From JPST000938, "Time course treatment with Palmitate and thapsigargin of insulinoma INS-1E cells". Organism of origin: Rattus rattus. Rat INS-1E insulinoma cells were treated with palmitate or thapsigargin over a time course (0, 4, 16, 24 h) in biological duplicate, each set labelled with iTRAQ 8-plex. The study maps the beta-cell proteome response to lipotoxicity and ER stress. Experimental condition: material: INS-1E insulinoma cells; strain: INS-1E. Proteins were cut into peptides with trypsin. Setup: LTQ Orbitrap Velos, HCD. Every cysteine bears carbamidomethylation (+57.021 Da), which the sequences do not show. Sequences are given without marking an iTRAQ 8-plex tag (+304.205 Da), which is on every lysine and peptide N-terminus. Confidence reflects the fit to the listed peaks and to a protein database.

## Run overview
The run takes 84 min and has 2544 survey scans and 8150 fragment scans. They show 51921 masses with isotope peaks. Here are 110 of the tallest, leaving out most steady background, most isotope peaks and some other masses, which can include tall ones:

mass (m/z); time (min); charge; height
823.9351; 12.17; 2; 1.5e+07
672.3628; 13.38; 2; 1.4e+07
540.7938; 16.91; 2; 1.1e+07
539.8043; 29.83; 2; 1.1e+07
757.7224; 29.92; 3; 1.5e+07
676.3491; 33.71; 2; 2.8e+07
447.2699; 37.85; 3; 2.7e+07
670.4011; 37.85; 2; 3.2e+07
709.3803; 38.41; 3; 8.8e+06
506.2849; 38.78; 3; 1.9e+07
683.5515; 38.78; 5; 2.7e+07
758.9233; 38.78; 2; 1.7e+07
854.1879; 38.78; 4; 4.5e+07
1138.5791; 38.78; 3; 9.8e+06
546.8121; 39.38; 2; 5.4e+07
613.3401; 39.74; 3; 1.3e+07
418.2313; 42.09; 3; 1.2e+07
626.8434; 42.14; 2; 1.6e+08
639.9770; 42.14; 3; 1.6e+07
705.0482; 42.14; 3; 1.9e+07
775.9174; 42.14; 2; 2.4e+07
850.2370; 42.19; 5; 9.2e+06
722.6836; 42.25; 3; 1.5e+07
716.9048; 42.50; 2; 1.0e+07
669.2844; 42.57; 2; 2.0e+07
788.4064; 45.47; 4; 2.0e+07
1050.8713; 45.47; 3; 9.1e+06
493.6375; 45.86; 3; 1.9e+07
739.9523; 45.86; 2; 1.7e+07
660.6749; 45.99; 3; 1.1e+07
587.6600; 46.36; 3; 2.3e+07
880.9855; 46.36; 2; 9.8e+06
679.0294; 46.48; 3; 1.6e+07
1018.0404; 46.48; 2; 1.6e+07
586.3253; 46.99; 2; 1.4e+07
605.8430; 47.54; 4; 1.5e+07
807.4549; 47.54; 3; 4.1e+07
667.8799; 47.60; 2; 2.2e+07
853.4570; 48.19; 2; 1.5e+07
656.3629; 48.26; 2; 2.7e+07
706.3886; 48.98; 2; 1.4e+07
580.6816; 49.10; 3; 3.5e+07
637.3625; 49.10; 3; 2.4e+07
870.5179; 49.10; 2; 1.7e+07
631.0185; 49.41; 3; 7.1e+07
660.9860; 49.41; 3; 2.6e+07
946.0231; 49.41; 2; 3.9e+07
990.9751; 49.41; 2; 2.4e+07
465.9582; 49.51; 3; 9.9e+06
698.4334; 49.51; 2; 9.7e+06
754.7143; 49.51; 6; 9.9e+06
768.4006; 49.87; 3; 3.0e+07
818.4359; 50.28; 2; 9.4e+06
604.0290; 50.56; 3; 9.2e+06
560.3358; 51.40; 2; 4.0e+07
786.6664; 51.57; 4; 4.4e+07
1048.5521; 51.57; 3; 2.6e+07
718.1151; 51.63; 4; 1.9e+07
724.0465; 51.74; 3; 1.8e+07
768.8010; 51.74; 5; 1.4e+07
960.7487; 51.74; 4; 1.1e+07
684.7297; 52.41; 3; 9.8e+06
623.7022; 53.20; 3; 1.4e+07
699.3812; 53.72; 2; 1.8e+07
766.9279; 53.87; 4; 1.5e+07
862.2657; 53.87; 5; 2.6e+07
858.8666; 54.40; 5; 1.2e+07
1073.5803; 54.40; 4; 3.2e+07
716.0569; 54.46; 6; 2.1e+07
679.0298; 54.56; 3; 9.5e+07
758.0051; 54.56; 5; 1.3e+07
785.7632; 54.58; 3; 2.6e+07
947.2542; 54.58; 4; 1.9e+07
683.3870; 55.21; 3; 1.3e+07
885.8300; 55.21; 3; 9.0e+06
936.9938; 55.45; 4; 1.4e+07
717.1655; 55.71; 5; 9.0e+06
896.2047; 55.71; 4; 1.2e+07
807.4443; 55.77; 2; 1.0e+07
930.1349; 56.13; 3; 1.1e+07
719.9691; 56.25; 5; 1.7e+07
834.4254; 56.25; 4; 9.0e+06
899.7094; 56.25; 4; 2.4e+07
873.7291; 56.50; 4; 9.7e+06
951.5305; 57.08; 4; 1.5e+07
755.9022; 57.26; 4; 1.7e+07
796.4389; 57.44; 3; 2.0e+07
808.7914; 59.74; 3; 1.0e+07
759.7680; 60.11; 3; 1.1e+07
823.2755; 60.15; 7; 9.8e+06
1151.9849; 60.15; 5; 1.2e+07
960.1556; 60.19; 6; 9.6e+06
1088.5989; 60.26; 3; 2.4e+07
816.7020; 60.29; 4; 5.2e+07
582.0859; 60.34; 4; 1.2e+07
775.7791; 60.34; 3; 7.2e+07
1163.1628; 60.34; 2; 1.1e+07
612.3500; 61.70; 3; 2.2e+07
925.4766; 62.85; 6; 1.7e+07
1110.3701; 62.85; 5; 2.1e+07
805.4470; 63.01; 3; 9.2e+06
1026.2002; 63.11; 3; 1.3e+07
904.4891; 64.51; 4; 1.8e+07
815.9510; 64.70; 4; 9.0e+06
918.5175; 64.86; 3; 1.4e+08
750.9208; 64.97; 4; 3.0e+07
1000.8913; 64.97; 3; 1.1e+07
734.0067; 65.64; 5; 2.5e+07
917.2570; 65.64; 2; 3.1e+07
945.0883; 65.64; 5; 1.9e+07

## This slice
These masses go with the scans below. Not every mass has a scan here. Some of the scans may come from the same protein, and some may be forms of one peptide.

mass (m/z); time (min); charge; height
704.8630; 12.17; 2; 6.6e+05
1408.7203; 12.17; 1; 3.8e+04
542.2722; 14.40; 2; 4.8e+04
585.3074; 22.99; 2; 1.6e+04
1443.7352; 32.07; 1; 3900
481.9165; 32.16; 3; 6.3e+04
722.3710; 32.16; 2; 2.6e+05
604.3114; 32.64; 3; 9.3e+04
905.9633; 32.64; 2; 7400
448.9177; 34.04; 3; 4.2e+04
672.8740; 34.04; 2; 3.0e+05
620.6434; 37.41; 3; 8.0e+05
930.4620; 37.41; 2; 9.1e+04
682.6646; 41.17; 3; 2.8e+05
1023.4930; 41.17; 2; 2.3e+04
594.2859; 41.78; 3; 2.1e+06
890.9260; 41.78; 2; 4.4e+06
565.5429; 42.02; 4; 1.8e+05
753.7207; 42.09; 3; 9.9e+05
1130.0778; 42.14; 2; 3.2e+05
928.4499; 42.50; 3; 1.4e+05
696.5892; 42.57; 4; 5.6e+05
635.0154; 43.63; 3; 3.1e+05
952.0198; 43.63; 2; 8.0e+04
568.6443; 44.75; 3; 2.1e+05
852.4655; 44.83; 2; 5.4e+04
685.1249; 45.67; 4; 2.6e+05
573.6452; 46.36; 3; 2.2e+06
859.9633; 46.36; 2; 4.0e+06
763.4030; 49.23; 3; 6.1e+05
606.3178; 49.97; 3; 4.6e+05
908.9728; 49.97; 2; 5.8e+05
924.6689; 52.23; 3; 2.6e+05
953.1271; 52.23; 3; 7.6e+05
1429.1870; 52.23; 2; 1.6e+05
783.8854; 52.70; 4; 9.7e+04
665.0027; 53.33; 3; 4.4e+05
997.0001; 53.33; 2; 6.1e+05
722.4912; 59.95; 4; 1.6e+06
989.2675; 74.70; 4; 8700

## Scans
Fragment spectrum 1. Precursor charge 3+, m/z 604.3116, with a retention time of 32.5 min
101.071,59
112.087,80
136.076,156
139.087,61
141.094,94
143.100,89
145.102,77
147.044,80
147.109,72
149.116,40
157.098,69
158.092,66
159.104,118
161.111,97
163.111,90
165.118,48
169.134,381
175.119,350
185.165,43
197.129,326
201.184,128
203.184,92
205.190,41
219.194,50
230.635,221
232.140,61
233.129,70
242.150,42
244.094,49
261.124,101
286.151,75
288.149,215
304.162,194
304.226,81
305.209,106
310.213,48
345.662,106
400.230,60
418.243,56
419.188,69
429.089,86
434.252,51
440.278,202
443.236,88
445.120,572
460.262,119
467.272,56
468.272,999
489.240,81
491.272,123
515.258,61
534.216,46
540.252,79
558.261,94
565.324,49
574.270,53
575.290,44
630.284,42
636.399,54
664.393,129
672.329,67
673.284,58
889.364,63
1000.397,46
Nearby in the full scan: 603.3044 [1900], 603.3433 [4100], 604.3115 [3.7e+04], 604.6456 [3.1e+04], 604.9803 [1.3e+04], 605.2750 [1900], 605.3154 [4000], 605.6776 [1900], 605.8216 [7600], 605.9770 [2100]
Top hit: YPVIQTDDDRER, 99%
Ions assigned:
ion	m/z
Imm-Q	101.071
Imm-R-NH3	112.087
Imm-Y	136.076
y1-NH3+	158.092
internal PV-CO	169.134
y1+	175.119
internal PV	197.129
y3++	230.635
internal IQ	242.150
y2-H2O+	286.151
y4++	288.149
y2+	304.162
intact tag	305.209
internal PVI	310.213
y5++	345.662
a1+	440.278
y3-NH3+	443.236
y3+	460.262
b1+	468.272
y4-NH3+	558.261
b2+	565.324
y9++	574.270
y4+	575.290
a3+	636.399
b3+	664.393
y11++	672.329
y5-NH3+	673.284
y7-NH3+	889.364

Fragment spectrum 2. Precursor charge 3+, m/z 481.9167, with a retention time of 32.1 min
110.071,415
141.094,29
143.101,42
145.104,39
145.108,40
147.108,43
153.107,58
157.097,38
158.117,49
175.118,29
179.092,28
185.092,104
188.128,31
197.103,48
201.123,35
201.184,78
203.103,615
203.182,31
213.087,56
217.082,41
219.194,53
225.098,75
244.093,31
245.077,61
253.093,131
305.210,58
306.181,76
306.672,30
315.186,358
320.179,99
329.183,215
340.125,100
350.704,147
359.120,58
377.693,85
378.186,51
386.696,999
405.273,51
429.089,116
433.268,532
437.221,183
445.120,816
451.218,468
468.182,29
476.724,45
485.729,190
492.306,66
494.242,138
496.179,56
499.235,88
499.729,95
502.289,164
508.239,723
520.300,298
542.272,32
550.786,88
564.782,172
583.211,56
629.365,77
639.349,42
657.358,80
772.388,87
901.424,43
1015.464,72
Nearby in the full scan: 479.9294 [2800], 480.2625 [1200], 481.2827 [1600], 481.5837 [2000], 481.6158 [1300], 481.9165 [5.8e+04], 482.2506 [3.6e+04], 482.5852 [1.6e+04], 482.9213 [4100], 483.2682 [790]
Top hit: QSHDENLISP, 99%
Ions assigned:
ion	m/z
Imm-H	110.071
y2-H2O+	185.092
internal SH-CO	197.103
internal IS	201.123
y2+	203.103
internal DE-CO	217.082
internal SH	225.098
internal EN	244.093
internal DE	245.077
internal HD	253.093
intact tag	305.210
b3-H2O++	320.179
b3++	329.183
internal SHD	340.125
internal DEN	359.120
b4-H2O++	377.693
b4-NH3++	378.186
b4++	386.696
a1+	405.273
b1+	433.268
b5++	451.218
a2+	492.306
internal HDEN	496.179
b6-H2O++	499.235
b6-NH3++	499.729
b2-H2O+	502.289
b6++	508.239
b2+	520.300
b7++	564.782
a3+	629.365
b3-H2O+	639.349
b3+	657.358
b4+	772.388
b5+	901.424
b6+	1015.464

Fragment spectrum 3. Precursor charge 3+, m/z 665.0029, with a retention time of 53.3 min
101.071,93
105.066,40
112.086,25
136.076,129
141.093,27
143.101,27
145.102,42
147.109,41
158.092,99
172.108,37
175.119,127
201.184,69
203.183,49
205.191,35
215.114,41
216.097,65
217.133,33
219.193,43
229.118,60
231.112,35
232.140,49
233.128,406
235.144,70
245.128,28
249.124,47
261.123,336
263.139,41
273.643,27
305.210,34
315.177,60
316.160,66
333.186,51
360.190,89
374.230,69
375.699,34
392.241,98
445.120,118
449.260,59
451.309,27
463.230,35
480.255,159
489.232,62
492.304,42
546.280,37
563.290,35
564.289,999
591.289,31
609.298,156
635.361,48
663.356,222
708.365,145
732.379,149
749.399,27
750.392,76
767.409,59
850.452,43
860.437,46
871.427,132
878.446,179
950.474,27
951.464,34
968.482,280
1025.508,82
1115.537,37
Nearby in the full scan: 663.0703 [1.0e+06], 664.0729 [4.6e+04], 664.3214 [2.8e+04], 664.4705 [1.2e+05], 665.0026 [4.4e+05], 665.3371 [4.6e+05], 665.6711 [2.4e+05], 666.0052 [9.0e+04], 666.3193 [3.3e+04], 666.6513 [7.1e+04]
Top hit: SGDVSQFPYVEFTGR, 99%
Ions assigned:
ion	m/z
Imm-Q	101.071
Imm-R-NH3	112.086
Imm-Y	136.076
y1-NH3+	158.092
y1+	175.119
y2-NH3+	215.114
internal SQ	216.097
internal FP-CO	217.133
internal VE	229.118
internal FT-H2O	231.112
y2+	232.140
internal PY-CO	233.128
internal YV-CO	235.144
internal FP	245.128
internal FT	249.124
internal PY	261.123
internal YV	263.139
intact tag	305.210
y3-H2O+	315.177
y3-NH3+	316.160
y3+	333.186
internal PYV	360.190
b1+	392.241
b2+	449.260
y4-NH3+	463.230
y4+	480.255
internal PYVE	489.232
b3-H2O+	546.280
b3+	564.289
y5-H2O+	591.289
y5+	609.298
a4+	635.361
b4+	663.356
y6+	708.365
b5-H2O+	732.379
b5+	750.392
a6+	850.452
b6-H2O+	860.437
y7+	871.427
b6+	878.446
y8-H2O+	950.474
y8-NH3+	951.464
y8+	968.482
b7+	1025.508
y9+	1115.537

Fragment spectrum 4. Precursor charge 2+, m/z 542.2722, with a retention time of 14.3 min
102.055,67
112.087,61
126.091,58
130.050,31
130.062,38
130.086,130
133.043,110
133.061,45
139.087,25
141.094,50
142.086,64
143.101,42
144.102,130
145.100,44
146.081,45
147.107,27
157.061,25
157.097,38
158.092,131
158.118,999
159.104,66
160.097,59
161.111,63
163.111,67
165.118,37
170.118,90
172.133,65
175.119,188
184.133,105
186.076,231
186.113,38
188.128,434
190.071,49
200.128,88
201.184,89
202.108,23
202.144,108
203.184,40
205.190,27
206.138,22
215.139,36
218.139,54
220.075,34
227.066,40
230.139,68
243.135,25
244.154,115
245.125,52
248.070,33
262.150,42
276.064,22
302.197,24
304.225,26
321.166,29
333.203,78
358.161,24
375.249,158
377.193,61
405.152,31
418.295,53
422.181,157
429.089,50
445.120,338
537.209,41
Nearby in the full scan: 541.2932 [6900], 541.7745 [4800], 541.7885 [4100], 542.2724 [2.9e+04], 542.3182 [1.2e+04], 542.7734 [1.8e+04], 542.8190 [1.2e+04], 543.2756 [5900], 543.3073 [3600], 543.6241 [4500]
Top hit: MGADTER, 60%
Ions assigned:
ion	m/z
Imm-E	102.055
Imm-R-NH3	112.087
y1-NH3+	158.092
y1+	175.119

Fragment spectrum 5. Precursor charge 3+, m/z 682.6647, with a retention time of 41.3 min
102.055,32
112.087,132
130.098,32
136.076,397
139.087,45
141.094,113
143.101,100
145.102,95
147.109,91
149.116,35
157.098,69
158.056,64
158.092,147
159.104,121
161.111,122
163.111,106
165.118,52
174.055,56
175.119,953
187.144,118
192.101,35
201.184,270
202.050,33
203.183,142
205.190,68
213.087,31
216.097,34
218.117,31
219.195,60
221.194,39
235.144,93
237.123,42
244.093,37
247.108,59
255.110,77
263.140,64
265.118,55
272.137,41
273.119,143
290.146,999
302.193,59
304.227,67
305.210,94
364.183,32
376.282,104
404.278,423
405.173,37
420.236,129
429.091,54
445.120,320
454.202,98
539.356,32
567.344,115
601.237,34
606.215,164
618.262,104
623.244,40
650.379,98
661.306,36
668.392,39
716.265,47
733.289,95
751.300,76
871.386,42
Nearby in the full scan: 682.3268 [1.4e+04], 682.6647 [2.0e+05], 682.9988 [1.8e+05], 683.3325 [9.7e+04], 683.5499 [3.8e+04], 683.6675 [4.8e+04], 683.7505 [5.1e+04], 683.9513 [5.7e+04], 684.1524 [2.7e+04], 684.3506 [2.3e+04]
Top hit: VYTLNEDRQW[Dioxidation]DDR, 90%
Ions assigned:
ion	m/z
Imm-E	102.055
Imm-R-NH3	112.087
Imm-Y	136.076
y1-NH3+	158.092
y1+	175.119
internal NE-CO	216.097
internal YT-CO	237.123
internal NE	244.093
internal YT-H2O	247.108
internal YT	265.118
y2-H2O+	272.137
y2-NH3+	273.119
y2+	290.146
intact tag	305.210
a1+	376.282
b1+	404.278
y3+	405.173
y6++	454.202
b2+	567.344
y4-NH3+	606.215
internal DRQW[Dioxidation]	618.262
y4+	623.244
b3-H2O+	650.379
b3+	668.392
y5-H2O+	733.289
y5+	751.300

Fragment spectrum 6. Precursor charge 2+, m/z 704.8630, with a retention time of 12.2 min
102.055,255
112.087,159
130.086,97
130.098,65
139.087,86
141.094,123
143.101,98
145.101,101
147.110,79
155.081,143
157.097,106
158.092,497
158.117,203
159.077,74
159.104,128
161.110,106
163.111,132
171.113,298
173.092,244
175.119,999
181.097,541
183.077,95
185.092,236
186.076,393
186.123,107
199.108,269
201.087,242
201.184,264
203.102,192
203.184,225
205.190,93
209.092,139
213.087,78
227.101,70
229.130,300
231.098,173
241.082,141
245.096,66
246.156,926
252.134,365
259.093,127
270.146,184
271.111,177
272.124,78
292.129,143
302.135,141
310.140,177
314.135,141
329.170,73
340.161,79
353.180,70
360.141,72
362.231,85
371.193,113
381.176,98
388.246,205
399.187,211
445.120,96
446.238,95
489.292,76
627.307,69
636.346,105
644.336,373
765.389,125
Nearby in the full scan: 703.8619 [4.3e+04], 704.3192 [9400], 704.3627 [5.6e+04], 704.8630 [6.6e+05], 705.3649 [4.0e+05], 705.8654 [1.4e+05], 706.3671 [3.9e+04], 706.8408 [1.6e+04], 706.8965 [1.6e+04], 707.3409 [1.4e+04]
Top hit: TTEEPTAEAR, 99%
Ions assigned:
ion	m/z
Imm-E	102.055
Imm-R-NH3	112.087
y1-NH3+	158.092
y1+	175.119
y2-NH3+	229.130
y2+	246.156
internal PTA-H2O	252.134
internal PTA	270.146
internal AEA	272.124
internal TAE	302.135
internal TEE	360.141
internal EPTA	399.187
y4+	446.238
b2-H2O+	489.292
y6-NH3+	627.307
b3+	636.346
y6+	644.336
b4+	765.389

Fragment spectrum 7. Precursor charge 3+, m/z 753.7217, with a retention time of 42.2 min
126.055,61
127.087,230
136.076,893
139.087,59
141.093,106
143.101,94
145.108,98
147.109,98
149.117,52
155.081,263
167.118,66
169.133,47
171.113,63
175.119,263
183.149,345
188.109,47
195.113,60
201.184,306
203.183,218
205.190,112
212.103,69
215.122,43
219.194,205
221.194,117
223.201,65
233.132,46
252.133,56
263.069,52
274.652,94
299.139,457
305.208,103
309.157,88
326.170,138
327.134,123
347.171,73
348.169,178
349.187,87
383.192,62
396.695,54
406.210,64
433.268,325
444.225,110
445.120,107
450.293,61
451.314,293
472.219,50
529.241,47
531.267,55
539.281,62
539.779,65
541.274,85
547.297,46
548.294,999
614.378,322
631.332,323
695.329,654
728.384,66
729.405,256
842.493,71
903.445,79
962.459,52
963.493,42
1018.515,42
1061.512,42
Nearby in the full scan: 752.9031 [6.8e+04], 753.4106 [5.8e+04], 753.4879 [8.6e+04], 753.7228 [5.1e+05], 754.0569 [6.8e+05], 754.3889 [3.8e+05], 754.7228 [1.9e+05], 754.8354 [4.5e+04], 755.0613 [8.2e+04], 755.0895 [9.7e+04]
Top hit: QDM[Oxidation]PPPGGYGPIDYK, 99%
Ions assigned:
ion	m/z
Imm-Y	136.076
internal PGG	212.103
internal PPG	252.133
intact tag	305.208
internal PPGG	309.157
internal PID	326.170
internal PPPG	349.187
internal GPID	383.192
internal PPPGG	406.210
b1+	433.268
y1+	451.314
internal PPGGY	472.219
internal PPGGYG	529.241
b2-NH3+	531.267
b2+	548.294
y2+	614.378
b3-CH4SO+	631.332
b3+	695.329
b4-CH4SO+	728.384
y3+	729.405
y4+	842.493

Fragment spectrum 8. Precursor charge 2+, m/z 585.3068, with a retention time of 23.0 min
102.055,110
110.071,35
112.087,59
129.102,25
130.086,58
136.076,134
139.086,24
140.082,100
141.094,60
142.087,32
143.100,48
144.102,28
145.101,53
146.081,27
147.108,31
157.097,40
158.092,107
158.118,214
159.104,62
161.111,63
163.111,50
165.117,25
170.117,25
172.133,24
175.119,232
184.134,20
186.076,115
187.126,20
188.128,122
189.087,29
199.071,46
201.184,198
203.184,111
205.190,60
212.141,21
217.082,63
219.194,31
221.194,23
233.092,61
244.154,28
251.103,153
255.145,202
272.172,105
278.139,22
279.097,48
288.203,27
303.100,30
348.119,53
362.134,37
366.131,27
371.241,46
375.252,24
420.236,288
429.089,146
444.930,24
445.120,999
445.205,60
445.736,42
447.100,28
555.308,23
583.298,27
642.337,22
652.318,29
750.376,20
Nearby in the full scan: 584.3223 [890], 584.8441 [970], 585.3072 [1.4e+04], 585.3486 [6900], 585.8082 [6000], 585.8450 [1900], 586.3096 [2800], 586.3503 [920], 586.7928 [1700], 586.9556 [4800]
Top hit: DYSEVPR, 99%
Ions assigned:
ion	m/z
Imm-E	102.055
Imm-R-NH3	112.087
Imm-Y	136.076
y1-NH3+	158.092
y1+	175.119
y2-NH3+	255.145
y2+	272.172
y3+	371.241
b1+	420.236
a2+	555.308
b2+	583.298
a3+	642.337
b3-H2O+	652.318
y6+	750.376

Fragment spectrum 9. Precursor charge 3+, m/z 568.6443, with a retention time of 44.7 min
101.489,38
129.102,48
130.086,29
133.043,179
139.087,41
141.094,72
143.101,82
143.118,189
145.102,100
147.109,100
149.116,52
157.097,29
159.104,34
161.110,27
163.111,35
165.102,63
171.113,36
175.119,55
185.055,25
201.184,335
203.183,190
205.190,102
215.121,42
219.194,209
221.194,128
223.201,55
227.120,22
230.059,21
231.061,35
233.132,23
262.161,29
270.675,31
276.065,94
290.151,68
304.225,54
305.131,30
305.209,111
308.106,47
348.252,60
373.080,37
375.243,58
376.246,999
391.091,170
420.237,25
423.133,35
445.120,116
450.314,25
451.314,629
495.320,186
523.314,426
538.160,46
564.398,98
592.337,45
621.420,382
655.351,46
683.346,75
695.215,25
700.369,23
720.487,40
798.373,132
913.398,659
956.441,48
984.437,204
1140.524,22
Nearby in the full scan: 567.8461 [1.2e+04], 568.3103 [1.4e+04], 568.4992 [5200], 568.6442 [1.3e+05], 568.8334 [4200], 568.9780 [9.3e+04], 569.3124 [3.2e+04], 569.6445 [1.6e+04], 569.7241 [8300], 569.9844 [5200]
Top hit: AFCDDAVGLK, 99%
Ions assigned:
ion	m/z
internal VG-CO	129.102
Imm-C(cam)	133.043
internal AV-CO	143.118
internal VG	157.097
internal AV	171.113
internal DD	231.061
internal CD	276.065
intact tag	305.209
internal FC	308.106
a1+	348.252
b1+	376.246
internal CDD	391.091
internal FCD	423.133
y1+	451.314
a2+	495.320
b2+	523.314
internal FCDD	538.160
y2+	564.398
y3+	621.420
a3+	655.351
b3+	683.346
y4+	720.487
b4+	798.373
b5+	913.398
a6+	956.441
b6+	984.437
b8+	1140.524

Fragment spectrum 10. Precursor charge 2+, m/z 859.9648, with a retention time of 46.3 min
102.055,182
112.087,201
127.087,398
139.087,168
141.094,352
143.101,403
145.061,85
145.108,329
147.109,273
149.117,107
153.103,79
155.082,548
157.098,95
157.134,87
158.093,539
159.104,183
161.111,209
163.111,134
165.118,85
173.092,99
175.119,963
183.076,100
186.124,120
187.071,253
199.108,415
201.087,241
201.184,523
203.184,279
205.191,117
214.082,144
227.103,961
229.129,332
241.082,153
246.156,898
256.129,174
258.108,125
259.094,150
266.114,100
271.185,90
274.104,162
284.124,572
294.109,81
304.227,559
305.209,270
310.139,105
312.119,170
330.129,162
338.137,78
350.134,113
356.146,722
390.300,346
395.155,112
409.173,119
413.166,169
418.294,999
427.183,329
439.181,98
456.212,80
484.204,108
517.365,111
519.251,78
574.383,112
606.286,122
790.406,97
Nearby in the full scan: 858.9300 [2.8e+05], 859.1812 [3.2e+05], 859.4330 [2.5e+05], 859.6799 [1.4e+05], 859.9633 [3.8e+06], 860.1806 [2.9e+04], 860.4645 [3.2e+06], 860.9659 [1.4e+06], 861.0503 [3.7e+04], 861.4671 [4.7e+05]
Top hit: LVGPEEALSSGEAR, 99%
Ions assigned:
ion	m/z
Imm-E	102.055
Imm-R-NH3	112.087
y1-NH3+	158.093
y1+	175.119
y2-NH3+	229.129
y2+	246.156
internal GEA	258.108
internal GPE-H2O	266.114
internal SGE	274.104
internal GPE	284.124
intact tag	305.209
internal EEA-H2O	312.119
internal EEA	330.129
internal PEE-H2O	338.137
internal PEE	356.146
a1+	390.300
internal GPEE	413.166
b1+	418.294
internal PEEA	427.183
b2+	517.365
y5+	519.251
b3+	574.383
y6+	606.286
y8+	790.406

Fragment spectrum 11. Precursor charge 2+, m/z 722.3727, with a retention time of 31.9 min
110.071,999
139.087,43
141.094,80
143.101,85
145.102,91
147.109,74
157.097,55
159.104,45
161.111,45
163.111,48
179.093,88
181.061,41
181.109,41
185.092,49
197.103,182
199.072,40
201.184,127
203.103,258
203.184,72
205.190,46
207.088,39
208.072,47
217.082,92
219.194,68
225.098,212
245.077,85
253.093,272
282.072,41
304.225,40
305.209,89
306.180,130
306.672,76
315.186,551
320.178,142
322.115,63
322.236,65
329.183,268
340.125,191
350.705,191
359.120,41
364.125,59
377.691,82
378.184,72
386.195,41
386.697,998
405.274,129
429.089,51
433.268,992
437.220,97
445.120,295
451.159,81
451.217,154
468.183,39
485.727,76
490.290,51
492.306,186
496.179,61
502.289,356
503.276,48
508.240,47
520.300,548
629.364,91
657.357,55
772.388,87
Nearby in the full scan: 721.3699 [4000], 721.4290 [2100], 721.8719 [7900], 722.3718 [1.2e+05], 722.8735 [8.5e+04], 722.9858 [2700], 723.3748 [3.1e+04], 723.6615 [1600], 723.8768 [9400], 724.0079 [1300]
The same neutral mass as scan 2, at another charge and at about the same time. The peaks in common include that scan's b1+, b2+, b3+, b4+, b5++, b6++ and y2+.
Top hit: QSHDENLISP, 99%
Ions assigned:
ion	m/z
Imm-H	110.071
y2-H2O+	185.092
internal SH-CO	197.103
y2+	203.103
internal SH-H2O	207.088
internal DE-CO	217.082
internal SH	225.098
internal DE	245.077
internal HD	253.093
intact tag	305.209
internal SHD-H2O	322.115
internal SHD	340.125
internal DEN	359.120
a1+	405.274
b1+	433.268
b5++	451.217
a2+	492.306
internal HDEN	496.179
b2-H2O+	502.289
b2-NH3+	503.276
b6++	508.240
b2+	520.300
a3+	629.364
b3+	657.357
b4+	772.388

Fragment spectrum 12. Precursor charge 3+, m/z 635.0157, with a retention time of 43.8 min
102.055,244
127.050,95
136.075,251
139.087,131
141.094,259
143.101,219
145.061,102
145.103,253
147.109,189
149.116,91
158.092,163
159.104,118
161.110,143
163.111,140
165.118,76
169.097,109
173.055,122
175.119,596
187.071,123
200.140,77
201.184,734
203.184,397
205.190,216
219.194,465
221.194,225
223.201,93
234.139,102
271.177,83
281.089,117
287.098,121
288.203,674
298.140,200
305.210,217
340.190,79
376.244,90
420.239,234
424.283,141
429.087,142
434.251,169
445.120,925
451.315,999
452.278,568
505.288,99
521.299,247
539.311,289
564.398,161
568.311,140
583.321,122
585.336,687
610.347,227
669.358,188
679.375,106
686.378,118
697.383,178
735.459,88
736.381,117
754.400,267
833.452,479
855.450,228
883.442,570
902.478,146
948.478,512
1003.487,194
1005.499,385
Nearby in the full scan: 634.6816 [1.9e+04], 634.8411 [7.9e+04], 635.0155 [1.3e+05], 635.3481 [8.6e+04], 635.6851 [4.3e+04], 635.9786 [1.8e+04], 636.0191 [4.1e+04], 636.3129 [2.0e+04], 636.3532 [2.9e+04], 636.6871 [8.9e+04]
Top hit: FSASGELGN[Deamidated]GNIK, 85%
Ions assigned:
ion	m/z
Imm-E	102.055
internal N[Deamidated]GN	287.098
intact tag	305.210
a1+	424.283
y1+	451.315
b1+	452.278
b2-H2O+	521.299
b2+	539.311
y2+	564.398
b3+	610.347
b4+	697.383
y4+	735.459
b5+	754.400
a6+	855.450
b6+	883.442

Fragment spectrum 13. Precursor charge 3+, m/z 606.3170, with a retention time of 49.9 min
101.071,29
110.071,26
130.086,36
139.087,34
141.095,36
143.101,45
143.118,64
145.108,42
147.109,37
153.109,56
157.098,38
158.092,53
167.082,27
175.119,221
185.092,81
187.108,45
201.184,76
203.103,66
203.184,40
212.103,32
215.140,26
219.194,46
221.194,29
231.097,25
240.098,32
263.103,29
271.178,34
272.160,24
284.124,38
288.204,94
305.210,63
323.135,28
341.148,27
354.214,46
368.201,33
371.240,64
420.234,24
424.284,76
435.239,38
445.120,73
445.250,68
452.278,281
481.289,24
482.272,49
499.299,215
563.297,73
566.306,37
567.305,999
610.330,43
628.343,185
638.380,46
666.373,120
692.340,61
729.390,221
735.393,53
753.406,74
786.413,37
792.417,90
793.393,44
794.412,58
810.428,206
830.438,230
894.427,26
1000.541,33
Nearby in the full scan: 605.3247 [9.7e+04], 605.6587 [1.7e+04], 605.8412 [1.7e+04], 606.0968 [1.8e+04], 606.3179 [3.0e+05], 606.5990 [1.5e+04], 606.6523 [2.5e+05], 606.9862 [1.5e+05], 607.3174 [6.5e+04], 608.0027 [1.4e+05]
Top hit: FDVSGLTTEQM[Oxidation]LR, 99%
Ions assigned:
ion	m/z
Imm-Q	101.071
y1-NH3+	158.092
y1+	175.119
internal TT-H2O	185.092
internal VS	187.108
internal TT	203.103
internal LT	215.140
internal TE	231.097
y2-NH3+	271.178
internal GLT	272.160
y2+	288.204
intact tag	305.210
y3-CH4SO+	371.240
a1+	424.284
y3+	435.239
b1+	452.278
y4-CH4SO+	499.299
y4+	563.297
b2+	567.305
y5-CH4SO+	628.343
a3+	638.380
b3+	666.373
y5+	692.340
y6-CH4SO+	729.390
b4-H2O+	735.393
b4+	753.406
b5-H2O+	792.417
y6+	793.393
b5+	810.428
y7-CH4SO+	830.438
y7+	894.427
y9-CH4SO+	1000.541

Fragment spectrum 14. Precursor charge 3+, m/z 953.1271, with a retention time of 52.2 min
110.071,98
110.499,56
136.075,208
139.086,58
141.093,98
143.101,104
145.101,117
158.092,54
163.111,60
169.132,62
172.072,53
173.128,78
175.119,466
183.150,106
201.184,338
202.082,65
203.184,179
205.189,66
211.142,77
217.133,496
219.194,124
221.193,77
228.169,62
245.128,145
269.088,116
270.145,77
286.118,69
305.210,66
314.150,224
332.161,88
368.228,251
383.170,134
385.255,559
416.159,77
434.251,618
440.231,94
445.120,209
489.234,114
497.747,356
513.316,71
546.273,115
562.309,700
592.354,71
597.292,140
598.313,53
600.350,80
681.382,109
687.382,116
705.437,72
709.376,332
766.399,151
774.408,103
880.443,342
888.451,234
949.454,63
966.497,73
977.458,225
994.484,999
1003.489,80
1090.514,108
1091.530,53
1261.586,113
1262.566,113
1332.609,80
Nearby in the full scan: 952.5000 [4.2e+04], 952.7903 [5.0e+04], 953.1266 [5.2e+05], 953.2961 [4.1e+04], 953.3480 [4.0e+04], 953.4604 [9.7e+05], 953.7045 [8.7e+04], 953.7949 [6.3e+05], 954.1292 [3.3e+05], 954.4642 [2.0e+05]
Top hit: EQFGNNPFSSLAGNSDNSSSQPLR, 99%
Ions assigned:
ion	m/z
y1-NH3+	158.092
internal GN	172.072
y1+	175.119
internal PL-CO	183.150
internal NS	202.082
internal PL	211.142
internal PF-CO	217.133
internal PF	245.128
internal GNN	286.118
intact tag	305.210
internal PFS-H2O	314.150
internal PFS	332.161
y3-NH3+	368.228
internal GNNP	383.170
y3+	385.255
b1+	434.251
y4+	513.316
b2+	562.309
y5+	600.350
a3+	681.382
y6+	687.382
b3+	709.376
b4+	766.399
y7+	774.408
b5+	880.443
y8+	888.451
a6+	966.497
b6-NH3+	977.458
b6+	994.484
y9+	1003.489
y10+	1090.514
b7+	1091.530
y12+	1261.586
y13+	1332.609

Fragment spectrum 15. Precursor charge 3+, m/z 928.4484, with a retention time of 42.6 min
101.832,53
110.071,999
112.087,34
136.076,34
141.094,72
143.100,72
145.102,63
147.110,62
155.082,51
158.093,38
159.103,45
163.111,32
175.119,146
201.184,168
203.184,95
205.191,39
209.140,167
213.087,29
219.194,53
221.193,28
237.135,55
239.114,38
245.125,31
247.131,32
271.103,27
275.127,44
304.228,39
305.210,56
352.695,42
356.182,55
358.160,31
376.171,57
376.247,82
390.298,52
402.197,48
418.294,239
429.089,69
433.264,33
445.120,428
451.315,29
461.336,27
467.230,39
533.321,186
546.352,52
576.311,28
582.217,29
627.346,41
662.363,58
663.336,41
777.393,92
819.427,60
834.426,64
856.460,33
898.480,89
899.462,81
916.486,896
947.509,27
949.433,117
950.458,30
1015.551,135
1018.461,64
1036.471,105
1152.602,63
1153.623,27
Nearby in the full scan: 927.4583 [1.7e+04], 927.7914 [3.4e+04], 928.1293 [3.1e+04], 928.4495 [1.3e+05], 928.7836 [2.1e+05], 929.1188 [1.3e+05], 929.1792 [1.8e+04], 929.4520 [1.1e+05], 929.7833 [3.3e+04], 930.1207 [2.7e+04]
Top hit: LDEDGDSLEDTHHVPGVSGSGLSR, 99%
Ions assigned:
ion	m/z
Imm-H	110.071
Imm-R-NH3	112.087
internal PG	155.082
y1-NH3+	158.093
y1+	175.119
internal HV-CO	209.140
internal HV	237.135
internal TH	239.114
y2-NH3+	245.125
internal HH-CO	247.131
internal HH	275.127
intact tag	305.210
internal LED	358.160
internal THH	376.171
a1+	390.298
b1+	418.294
b2+	533.321
y6+	576.311
b3+	662.363
y7+	663.336
b4+	777.393
y9+	819.427
b5+	834.426
y10-H2O+	898.480
y10-NH3+	899.462
y10+	916.486
b6+	949.433
y11+	1015.551
b7-H2O+	1018.461
b7+	1036.471
y12+	1152.602
y12+ 13C	1153.623

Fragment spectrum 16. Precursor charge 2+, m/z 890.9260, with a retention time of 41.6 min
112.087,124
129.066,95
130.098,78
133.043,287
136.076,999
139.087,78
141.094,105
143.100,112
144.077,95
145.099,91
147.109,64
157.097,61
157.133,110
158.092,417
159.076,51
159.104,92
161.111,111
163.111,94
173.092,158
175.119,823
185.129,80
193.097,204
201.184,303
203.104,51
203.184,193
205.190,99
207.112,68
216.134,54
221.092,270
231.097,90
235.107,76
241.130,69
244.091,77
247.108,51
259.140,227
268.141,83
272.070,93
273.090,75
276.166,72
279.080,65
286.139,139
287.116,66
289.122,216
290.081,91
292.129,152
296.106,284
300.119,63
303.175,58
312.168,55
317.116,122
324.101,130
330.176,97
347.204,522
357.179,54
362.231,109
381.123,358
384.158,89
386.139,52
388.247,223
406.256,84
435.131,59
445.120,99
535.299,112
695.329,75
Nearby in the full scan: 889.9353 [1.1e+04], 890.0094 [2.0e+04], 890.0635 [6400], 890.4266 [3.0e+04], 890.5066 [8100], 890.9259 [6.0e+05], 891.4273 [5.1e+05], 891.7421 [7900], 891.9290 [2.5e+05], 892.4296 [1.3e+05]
Top hit: TECYGYALGDATR, 99%
Ions assigned:
ion	m/z
Imm-R-NH3	112.087
Imm-C(cam)	133.043
Imm-Y	136.076
y1-NH3+	158.092
y1+	175.119
internal GDA	244.091
y2-NH3+	259.140
y2+	276.166
internal LGD	286.139
internal GYA	292.129
y3-NH3+	330.176
y3+	347.204
internal ALGD	357.179
internal CYG	381.123
internal YGY	384.158
b1+	406.256
b2+	535.299
b3+	695.329

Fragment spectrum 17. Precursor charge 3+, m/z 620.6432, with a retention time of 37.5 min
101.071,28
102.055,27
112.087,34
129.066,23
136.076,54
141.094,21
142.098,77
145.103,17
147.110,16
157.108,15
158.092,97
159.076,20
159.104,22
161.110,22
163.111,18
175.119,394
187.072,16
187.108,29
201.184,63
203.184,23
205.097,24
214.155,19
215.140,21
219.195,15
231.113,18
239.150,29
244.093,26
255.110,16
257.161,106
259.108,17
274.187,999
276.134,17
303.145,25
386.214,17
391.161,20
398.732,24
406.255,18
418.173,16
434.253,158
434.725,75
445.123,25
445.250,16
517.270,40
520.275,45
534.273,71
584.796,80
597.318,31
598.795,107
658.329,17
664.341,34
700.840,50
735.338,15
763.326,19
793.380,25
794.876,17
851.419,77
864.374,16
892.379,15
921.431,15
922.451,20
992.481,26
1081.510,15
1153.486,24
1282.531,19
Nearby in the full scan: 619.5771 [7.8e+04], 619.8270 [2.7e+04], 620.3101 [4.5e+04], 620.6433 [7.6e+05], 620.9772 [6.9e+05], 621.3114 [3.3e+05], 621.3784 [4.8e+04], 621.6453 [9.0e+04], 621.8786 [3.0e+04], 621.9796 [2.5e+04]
Top hit: EYRDAQEFGADVR, 99%
Ions assigned:
ion	m/z
Imm-Q	101.071
Imm-E	102.055
Imm-R-NH3	112.087
internal GA	129.066
Imm-Y	136.076
y1-H2O+	157.108
y1-NH3+	158.092
internal DA-CO	159.076
y1+	175.119
internal DA	187.072
internal FG	205.097
internal GAD	244.093
y2-NH3+	257.161
y2+	274.187
internal FGA	276.134
internal FGAD	391.161
a1+	406.255
b1+	434.253
b4++	434.725
y5+	517.270
b6++	534.273
b2+	597.318
b7++	598.795
y6+	664.341
b9++	700.840
y7+	793.380
b4-NH3+	851.419
y8+	921.431
b5-NH3+	922.451
y9+	992.481

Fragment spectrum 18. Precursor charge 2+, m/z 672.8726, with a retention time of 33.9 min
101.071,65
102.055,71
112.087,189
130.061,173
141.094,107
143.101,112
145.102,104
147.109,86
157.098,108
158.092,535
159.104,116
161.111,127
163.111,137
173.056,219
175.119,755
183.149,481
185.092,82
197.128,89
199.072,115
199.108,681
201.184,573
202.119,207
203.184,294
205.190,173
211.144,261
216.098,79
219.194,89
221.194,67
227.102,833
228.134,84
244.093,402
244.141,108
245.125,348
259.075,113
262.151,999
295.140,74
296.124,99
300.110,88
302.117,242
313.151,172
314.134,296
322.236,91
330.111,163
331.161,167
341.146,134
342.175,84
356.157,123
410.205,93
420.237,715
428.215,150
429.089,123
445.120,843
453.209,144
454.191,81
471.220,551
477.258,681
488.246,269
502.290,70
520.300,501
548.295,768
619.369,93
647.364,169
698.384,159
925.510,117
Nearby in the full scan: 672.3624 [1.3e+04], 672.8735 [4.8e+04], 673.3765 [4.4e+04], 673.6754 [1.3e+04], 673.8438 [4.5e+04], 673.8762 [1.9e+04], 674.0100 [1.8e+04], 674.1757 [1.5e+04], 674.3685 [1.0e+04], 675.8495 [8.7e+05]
Top hit: DGAVPLPESR, 99%
Ions assigned:
ion	m/z
Imm-E	102.055
Imm-R-NH3	112.087
y1-NH3+	158.092
y1+	175.119
internal PL-CO	183.149
internal VP	197.128
internal PE-CO	199.108
internal PL	211.144
internal PE	227.102
internal GAV	228.134
y2-H2O+	244.141
y2-NH3+	245.125
y2+	262.151
internal PES-H2O	296.124
internal PES	314.134
b1+	420.237
y4-NH3+	471.220
b2+	477.258
y4+	488.246
a3+	520.300
b3+	548.295
a4+	619.369
b4+	647.364
y6+	698.384
y9+	925.510

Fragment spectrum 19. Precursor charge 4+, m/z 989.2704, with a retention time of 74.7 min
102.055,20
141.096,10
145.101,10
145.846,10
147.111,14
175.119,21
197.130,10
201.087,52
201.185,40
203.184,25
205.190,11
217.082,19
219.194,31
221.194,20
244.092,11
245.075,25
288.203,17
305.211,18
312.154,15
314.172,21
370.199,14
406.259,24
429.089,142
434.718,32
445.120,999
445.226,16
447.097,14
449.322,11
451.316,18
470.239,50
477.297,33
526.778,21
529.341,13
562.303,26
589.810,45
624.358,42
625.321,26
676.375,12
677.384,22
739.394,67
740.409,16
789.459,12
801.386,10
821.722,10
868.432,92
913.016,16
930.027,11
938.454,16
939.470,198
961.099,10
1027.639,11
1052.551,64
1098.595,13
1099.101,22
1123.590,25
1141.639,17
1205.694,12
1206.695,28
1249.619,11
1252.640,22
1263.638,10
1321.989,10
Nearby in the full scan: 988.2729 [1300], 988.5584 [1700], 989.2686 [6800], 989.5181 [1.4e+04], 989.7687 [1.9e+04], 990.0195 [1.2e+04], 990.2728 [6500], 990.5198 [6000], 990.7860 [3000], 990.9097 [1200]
Top hit: TAFDEAIAELDTLNEESYKDSTLIM[Oxidation]QLLR, 99%
Ions assigned:
ion	m/z
Imm-E	102.055
y1+	175.119
y2+	288.203
intact tag	305.211
internal EAI	314.172
b1+	406.259
b2+	477.297
y4+	529.341
b3+	624.358
y5+	676.375
b4+	739.394
b4+ 13C	740.409
y6+	789.459
b5+	868.432
b6+	939.470
b7+	1052.551
b8+	1123.590
y10-CH4SO+	1141.639
b9+	1252.640

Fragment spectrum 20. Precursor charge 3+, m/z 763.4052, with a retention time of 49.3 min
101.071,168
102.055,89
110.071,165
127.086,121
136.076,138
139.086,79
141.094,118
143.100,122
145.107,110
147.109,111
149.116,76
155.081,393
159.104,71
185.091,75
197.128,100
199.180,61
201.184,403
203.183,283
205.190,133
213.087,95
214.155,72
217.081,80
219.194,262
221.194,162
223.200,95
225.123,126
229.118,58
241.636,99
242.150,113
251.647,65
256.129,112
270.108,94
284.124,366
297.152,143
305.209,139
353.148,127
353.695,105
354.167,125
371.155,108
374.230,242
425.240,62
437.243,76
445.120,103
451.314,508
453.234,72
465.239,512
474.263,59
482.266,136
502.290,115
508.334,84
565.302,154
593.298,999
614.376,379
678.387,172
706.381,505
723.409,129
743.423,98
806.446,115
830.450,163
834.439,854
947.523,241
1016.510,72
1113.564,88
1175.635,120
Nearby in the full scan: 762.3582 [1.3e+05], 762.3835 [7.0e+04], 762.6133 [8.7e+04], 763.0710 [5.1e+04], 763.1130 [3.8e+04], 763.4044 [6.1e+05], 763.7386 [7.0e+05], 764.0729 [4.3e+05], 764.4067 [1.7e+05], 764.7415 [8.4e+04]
Top hit: CQLQLLDPGESEYK, 99%
Ions assigned:
ion	m/z
Imm-Q	101.071
Imm-E	102.055
internal PG-CO	127.086
Imm-Y	136.076
internal PG	155.081
internal DP-CO	185.091
internal DP	213.087
internal QL-CO	214.155
internal ES	217.081
internal LD	229.118
internal QL	242.150
internal DPG	270.108
internal PGE	284.124
intact tag	305.209
internal PGES	371.155
a1+	437.243
y1+	451.314
b1+	465.239
a2+	565.302
b2+	593.298
y2+	614.376
a3+	678.387
b3+	706.381
y3+	743.423
a4+	806.446
y4+	830.450
b4+	834.439
b5+	947.523
y6+	1016.510
y7+	1113.564
b7+	1175.635

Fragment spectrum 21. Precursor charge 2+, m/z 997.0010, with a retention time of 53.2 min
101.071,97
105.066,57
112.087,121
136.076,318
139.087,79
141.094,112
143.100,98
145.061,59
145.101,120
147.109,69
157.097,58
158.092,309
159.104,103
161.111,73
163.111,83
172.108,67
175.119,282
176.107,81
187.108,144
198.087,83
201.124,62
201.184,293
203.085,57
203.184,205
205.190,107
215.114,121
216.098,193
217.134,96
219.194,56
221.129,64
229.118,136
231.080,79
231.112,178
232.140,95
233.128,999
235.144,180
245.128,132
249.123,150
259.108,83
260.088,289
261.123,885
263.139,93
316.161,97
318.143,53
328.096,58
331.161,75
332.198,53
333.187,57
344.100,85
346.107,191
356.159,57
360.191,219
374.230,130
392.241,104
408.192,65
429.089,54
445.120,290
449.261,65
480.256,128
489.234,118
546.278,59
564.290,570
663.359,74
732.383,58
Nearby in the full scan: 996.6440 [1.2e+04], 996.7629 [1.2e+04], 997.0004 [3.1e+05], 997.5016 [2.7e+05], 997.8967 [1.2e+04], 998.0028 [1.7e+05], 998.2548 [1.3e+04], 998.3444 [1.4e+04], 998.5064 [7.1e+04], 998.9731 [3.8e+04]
Same neutral mass as scan 3, in a different charge state and at about the same time. The peaks in common include scan 3's b1+, b2+, b3+, b4+, y1+, y2+, y3+ and y4+.
Top hit: SGDVSQFPYVEFTGR, 99%
Ions assigned:
ion	m/z
Imm-Q	101.071
Imm-R-NH3	112.087
Imm-Y	136.076
y1-NH3+	158.092
y1+	175.119
y2-NH3+	215.114
y2+	232.140
y3-NH3+	316.161
y3+	333.187
internal PYV	360.191
b1+	392.241
internal FPY	408.192
b2+	449.261
y4+	480.256
internal PYVE	489.234
b3-H2O+	546.278
b3+	564.290
b4+	663.359
b5-H2O+	732.383

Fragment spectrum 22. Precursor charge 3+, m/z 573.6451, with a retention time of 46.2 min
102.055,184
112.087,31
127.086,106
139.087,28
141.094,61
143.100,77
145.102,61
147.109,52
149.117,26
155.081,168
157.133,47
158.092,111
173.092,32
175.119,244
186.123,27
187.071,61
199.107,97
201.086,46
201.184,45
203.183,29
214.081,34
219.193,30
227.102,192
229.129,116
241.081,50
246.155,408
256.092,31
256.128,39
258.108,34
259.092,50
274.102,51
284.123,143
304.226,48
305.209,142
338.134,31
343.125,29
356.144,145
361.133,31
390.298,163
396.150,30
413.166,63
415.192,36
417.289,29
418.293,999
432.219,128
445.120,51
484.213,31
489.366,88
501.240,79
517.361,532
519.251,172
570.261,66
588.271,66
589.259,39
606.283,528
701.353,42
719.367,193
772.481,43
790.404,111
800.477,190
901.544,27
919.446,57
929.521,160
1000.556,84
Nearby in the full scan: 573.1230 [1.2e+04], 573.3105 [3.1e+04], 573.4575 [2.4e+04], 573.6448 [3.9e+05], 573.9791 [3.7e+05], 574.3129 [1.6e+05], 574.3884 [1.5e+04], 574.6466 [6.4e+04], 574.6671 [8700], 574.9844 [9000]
Same neutral mass as scan 10, at another charge and at about the same time. Shared peaks include that scan's b1+, b2+, y1+, y2+, y5+, y6+ and y8+.
Top hit: LVGPEEALSSGEAR, 99%
Ions assigned:
ion	m/z
Imm-E	102.055
Imm-R-NH3	112.087
internal GP-CO	127.086
internal GP	155.081
y1-NH3+	158.092
internal EA-CO	173.092
y1+	175.119
internal GE	187.071
internal PE-CO	199.107
internal EA	201.086
internal PE	227.102
y2-NH3+	229.129
internal EE-H2O	241.081
y2+	246.155
internal SGE-H2O	256.092
internal GEA	258.108
internal EE	259.092
internal SGE	274.102
internal GPE	284.123
intact tag	305.209
internal PEE-H2O	338.134
internal PEE	356.144
internal SSGE	361.133
a1+	390.298
internal GPEE	413.166
y4-NH3+	415.192
b1+	418.293
y4+	432.219
a2+	489.366
y5-H2O+	501.240
b2+	517.361
y5+	519.251
y6-H2O+	588.271
y6-NH3+	589.259
y6+	606.283
y7-H2O+	701.353
y7+	719.367
a5+	772.481
y8+	790.404
b5+	800.477
y9+	919.446
b6+	929.521
b7+	1000.556

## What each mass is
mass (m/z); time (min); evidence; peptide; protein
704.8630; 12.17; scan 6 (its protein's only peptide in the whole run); TTEEPTAEAR; Nbr1 (rests on one peptide)
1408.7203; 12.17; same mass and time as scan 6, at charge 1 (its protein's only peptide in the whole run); TTEEPTAEAR; Nbr1 (rests on one peptide)
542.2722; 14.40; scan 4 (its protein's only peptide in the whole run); MGADTER (uncertain); RCG59129 (A6KU03), if the peptide is right (rests on one peptide)
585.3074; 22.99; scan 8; DYSEVPR; Marveld2
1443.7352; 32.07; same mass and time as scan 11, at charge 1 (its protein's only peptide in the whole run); QSHDENLISP; Nubp1 (rests on one peptide)
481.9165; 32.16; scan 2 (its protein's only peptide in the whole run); QSHDENLISP; Nubp1 (rests on one peptide)
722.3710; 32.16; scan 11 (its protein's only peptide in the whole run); QSHDENLISP; Nubp1 (rests on one peptide)
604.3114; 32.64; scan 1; YPVIQTDDDRER; Marveld2
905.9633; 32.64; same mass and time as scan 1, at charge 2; YPVIQTDDDRER; Marveld2
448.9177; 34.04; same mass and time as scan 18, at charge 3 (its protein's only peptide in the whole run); DGAVPLPESR; Kctd10 (rests on one peptide)
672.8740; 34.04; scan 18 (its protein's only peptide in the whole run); DGAVPLPESR; Kctd10 (rests on one peptide)
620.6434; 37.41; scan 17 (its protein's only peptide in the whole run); EYRDAQEFGADVR; Brd4 (rests on one peptide)
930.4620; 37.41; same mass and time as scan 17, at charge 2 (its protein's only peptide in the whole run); EYRDAQEFGADVR; Brd4 (rests on one peptide)
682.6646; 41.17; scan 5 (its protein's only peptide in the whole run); VYTLNEDRQW[Dioxidation]DDR; Ppp4r3a (rests on one peptide)
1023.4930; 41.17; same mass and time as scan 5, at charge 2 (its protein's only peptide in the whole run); VYTLNEDRQW[Dioxidation]DDR; Ppp4r3a (rests on one peptide)
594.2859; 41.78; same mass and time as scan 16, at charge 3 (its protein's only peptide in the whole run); TECYGYALGDATR; Ppp5c (rests on one peptide)
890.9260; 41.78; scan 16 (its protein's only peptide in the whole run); TECYGYALGDATR; Ppp5c (rests on one peptide)
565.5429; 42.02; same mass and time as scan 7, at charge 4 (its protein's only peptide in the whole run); QDM[Oxidation]PPPGGYGPIDYK; Yjefn3 (rests on one peptide)
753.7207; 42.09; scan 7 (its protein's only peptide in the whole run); QDM[Oxidation]PPPGGYGPIDYK; Yjefn3 (rests on one peptide)
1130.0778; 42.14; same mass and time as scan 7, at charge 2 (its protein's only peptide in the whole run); QDM[Oxidation]PPPGGYGPIDYK; Yjefn3 (rests on one peptide)
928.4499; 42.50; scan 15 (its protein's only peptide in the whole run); LDEDGDSLEDTHHVPGVSGSGLSR; Kmt2b (rests on one peptide)
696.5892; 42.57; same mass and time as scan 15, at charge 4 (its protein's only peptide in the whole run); LDEDGDSLEDTHHVPGVSGSGLSR; Kmt2b (rests on one peptide)
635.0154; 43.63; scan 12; FSASGELGN[Deamidated]GNIK; Pcna
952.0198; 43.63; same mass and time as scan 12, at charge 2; FSASGELGN[Deamidated]GNIK; Pcna
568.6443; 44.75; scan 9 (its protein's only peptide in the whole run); AFCDDAVGLK; Rap1gap2 (rests on one peptide)
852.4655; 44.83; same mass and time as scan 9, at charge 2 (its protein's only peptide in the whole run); AFCDDAVGLK; Rap1gap2 (rests on one peptide)
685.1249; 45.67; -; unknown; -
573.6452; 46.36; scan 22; LVGPEEALSSGEAR; Plod3
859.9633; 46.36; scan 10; LVGPEEALSSGEAR; Plod3
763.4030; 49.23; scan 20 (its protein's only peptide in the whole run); CQLQLLDPGESEYK; Parp3 (rests on one peptide)
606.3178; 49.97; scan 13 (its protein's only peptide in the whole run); FDVSGLTTEQM[Oxidation]LR; Prune1 (rests on one peptide)
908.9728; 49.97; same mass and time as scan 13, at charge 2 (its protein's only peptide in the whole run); FDVSGLTTEQM[Oxidation]LR; Prune1 (rests on one peptide)
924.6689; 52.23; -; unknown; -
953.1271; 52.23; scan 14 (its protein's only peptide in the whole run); EQFGNNPFSSLAGNSDNSSSQPLR; Ubqln4 (rests on one peptide)
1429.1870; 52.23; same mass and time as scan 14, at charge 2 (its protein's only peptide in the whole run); EQFGNNPFSSLAGNSDNSSSQPLR; Ubqln4 (rests on one peptide)
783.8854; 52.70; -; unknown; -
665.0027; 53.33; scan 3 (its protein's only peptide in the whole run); SGDVSQFPYVEFTGR; Tmem106b (rests on one peptide)
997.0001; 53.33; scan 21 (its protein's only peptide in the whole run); SGDVSQFPYVEFTGR; Tmem106b (rests on one peptide)
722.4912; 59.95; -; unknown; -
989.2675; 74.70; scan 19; TAFDEAIAELDTLNEESYKDSTLIM[Oxidation]QLLR; Ywhab

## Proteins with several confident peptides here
- Scans 1 and 8: 2 peptides of MARVEL domain containing 2 (Marveld2, A0ABK0LD49, Rattus norvegicus). These scans cover residues 14-20 and 447-458 of its 568 residues.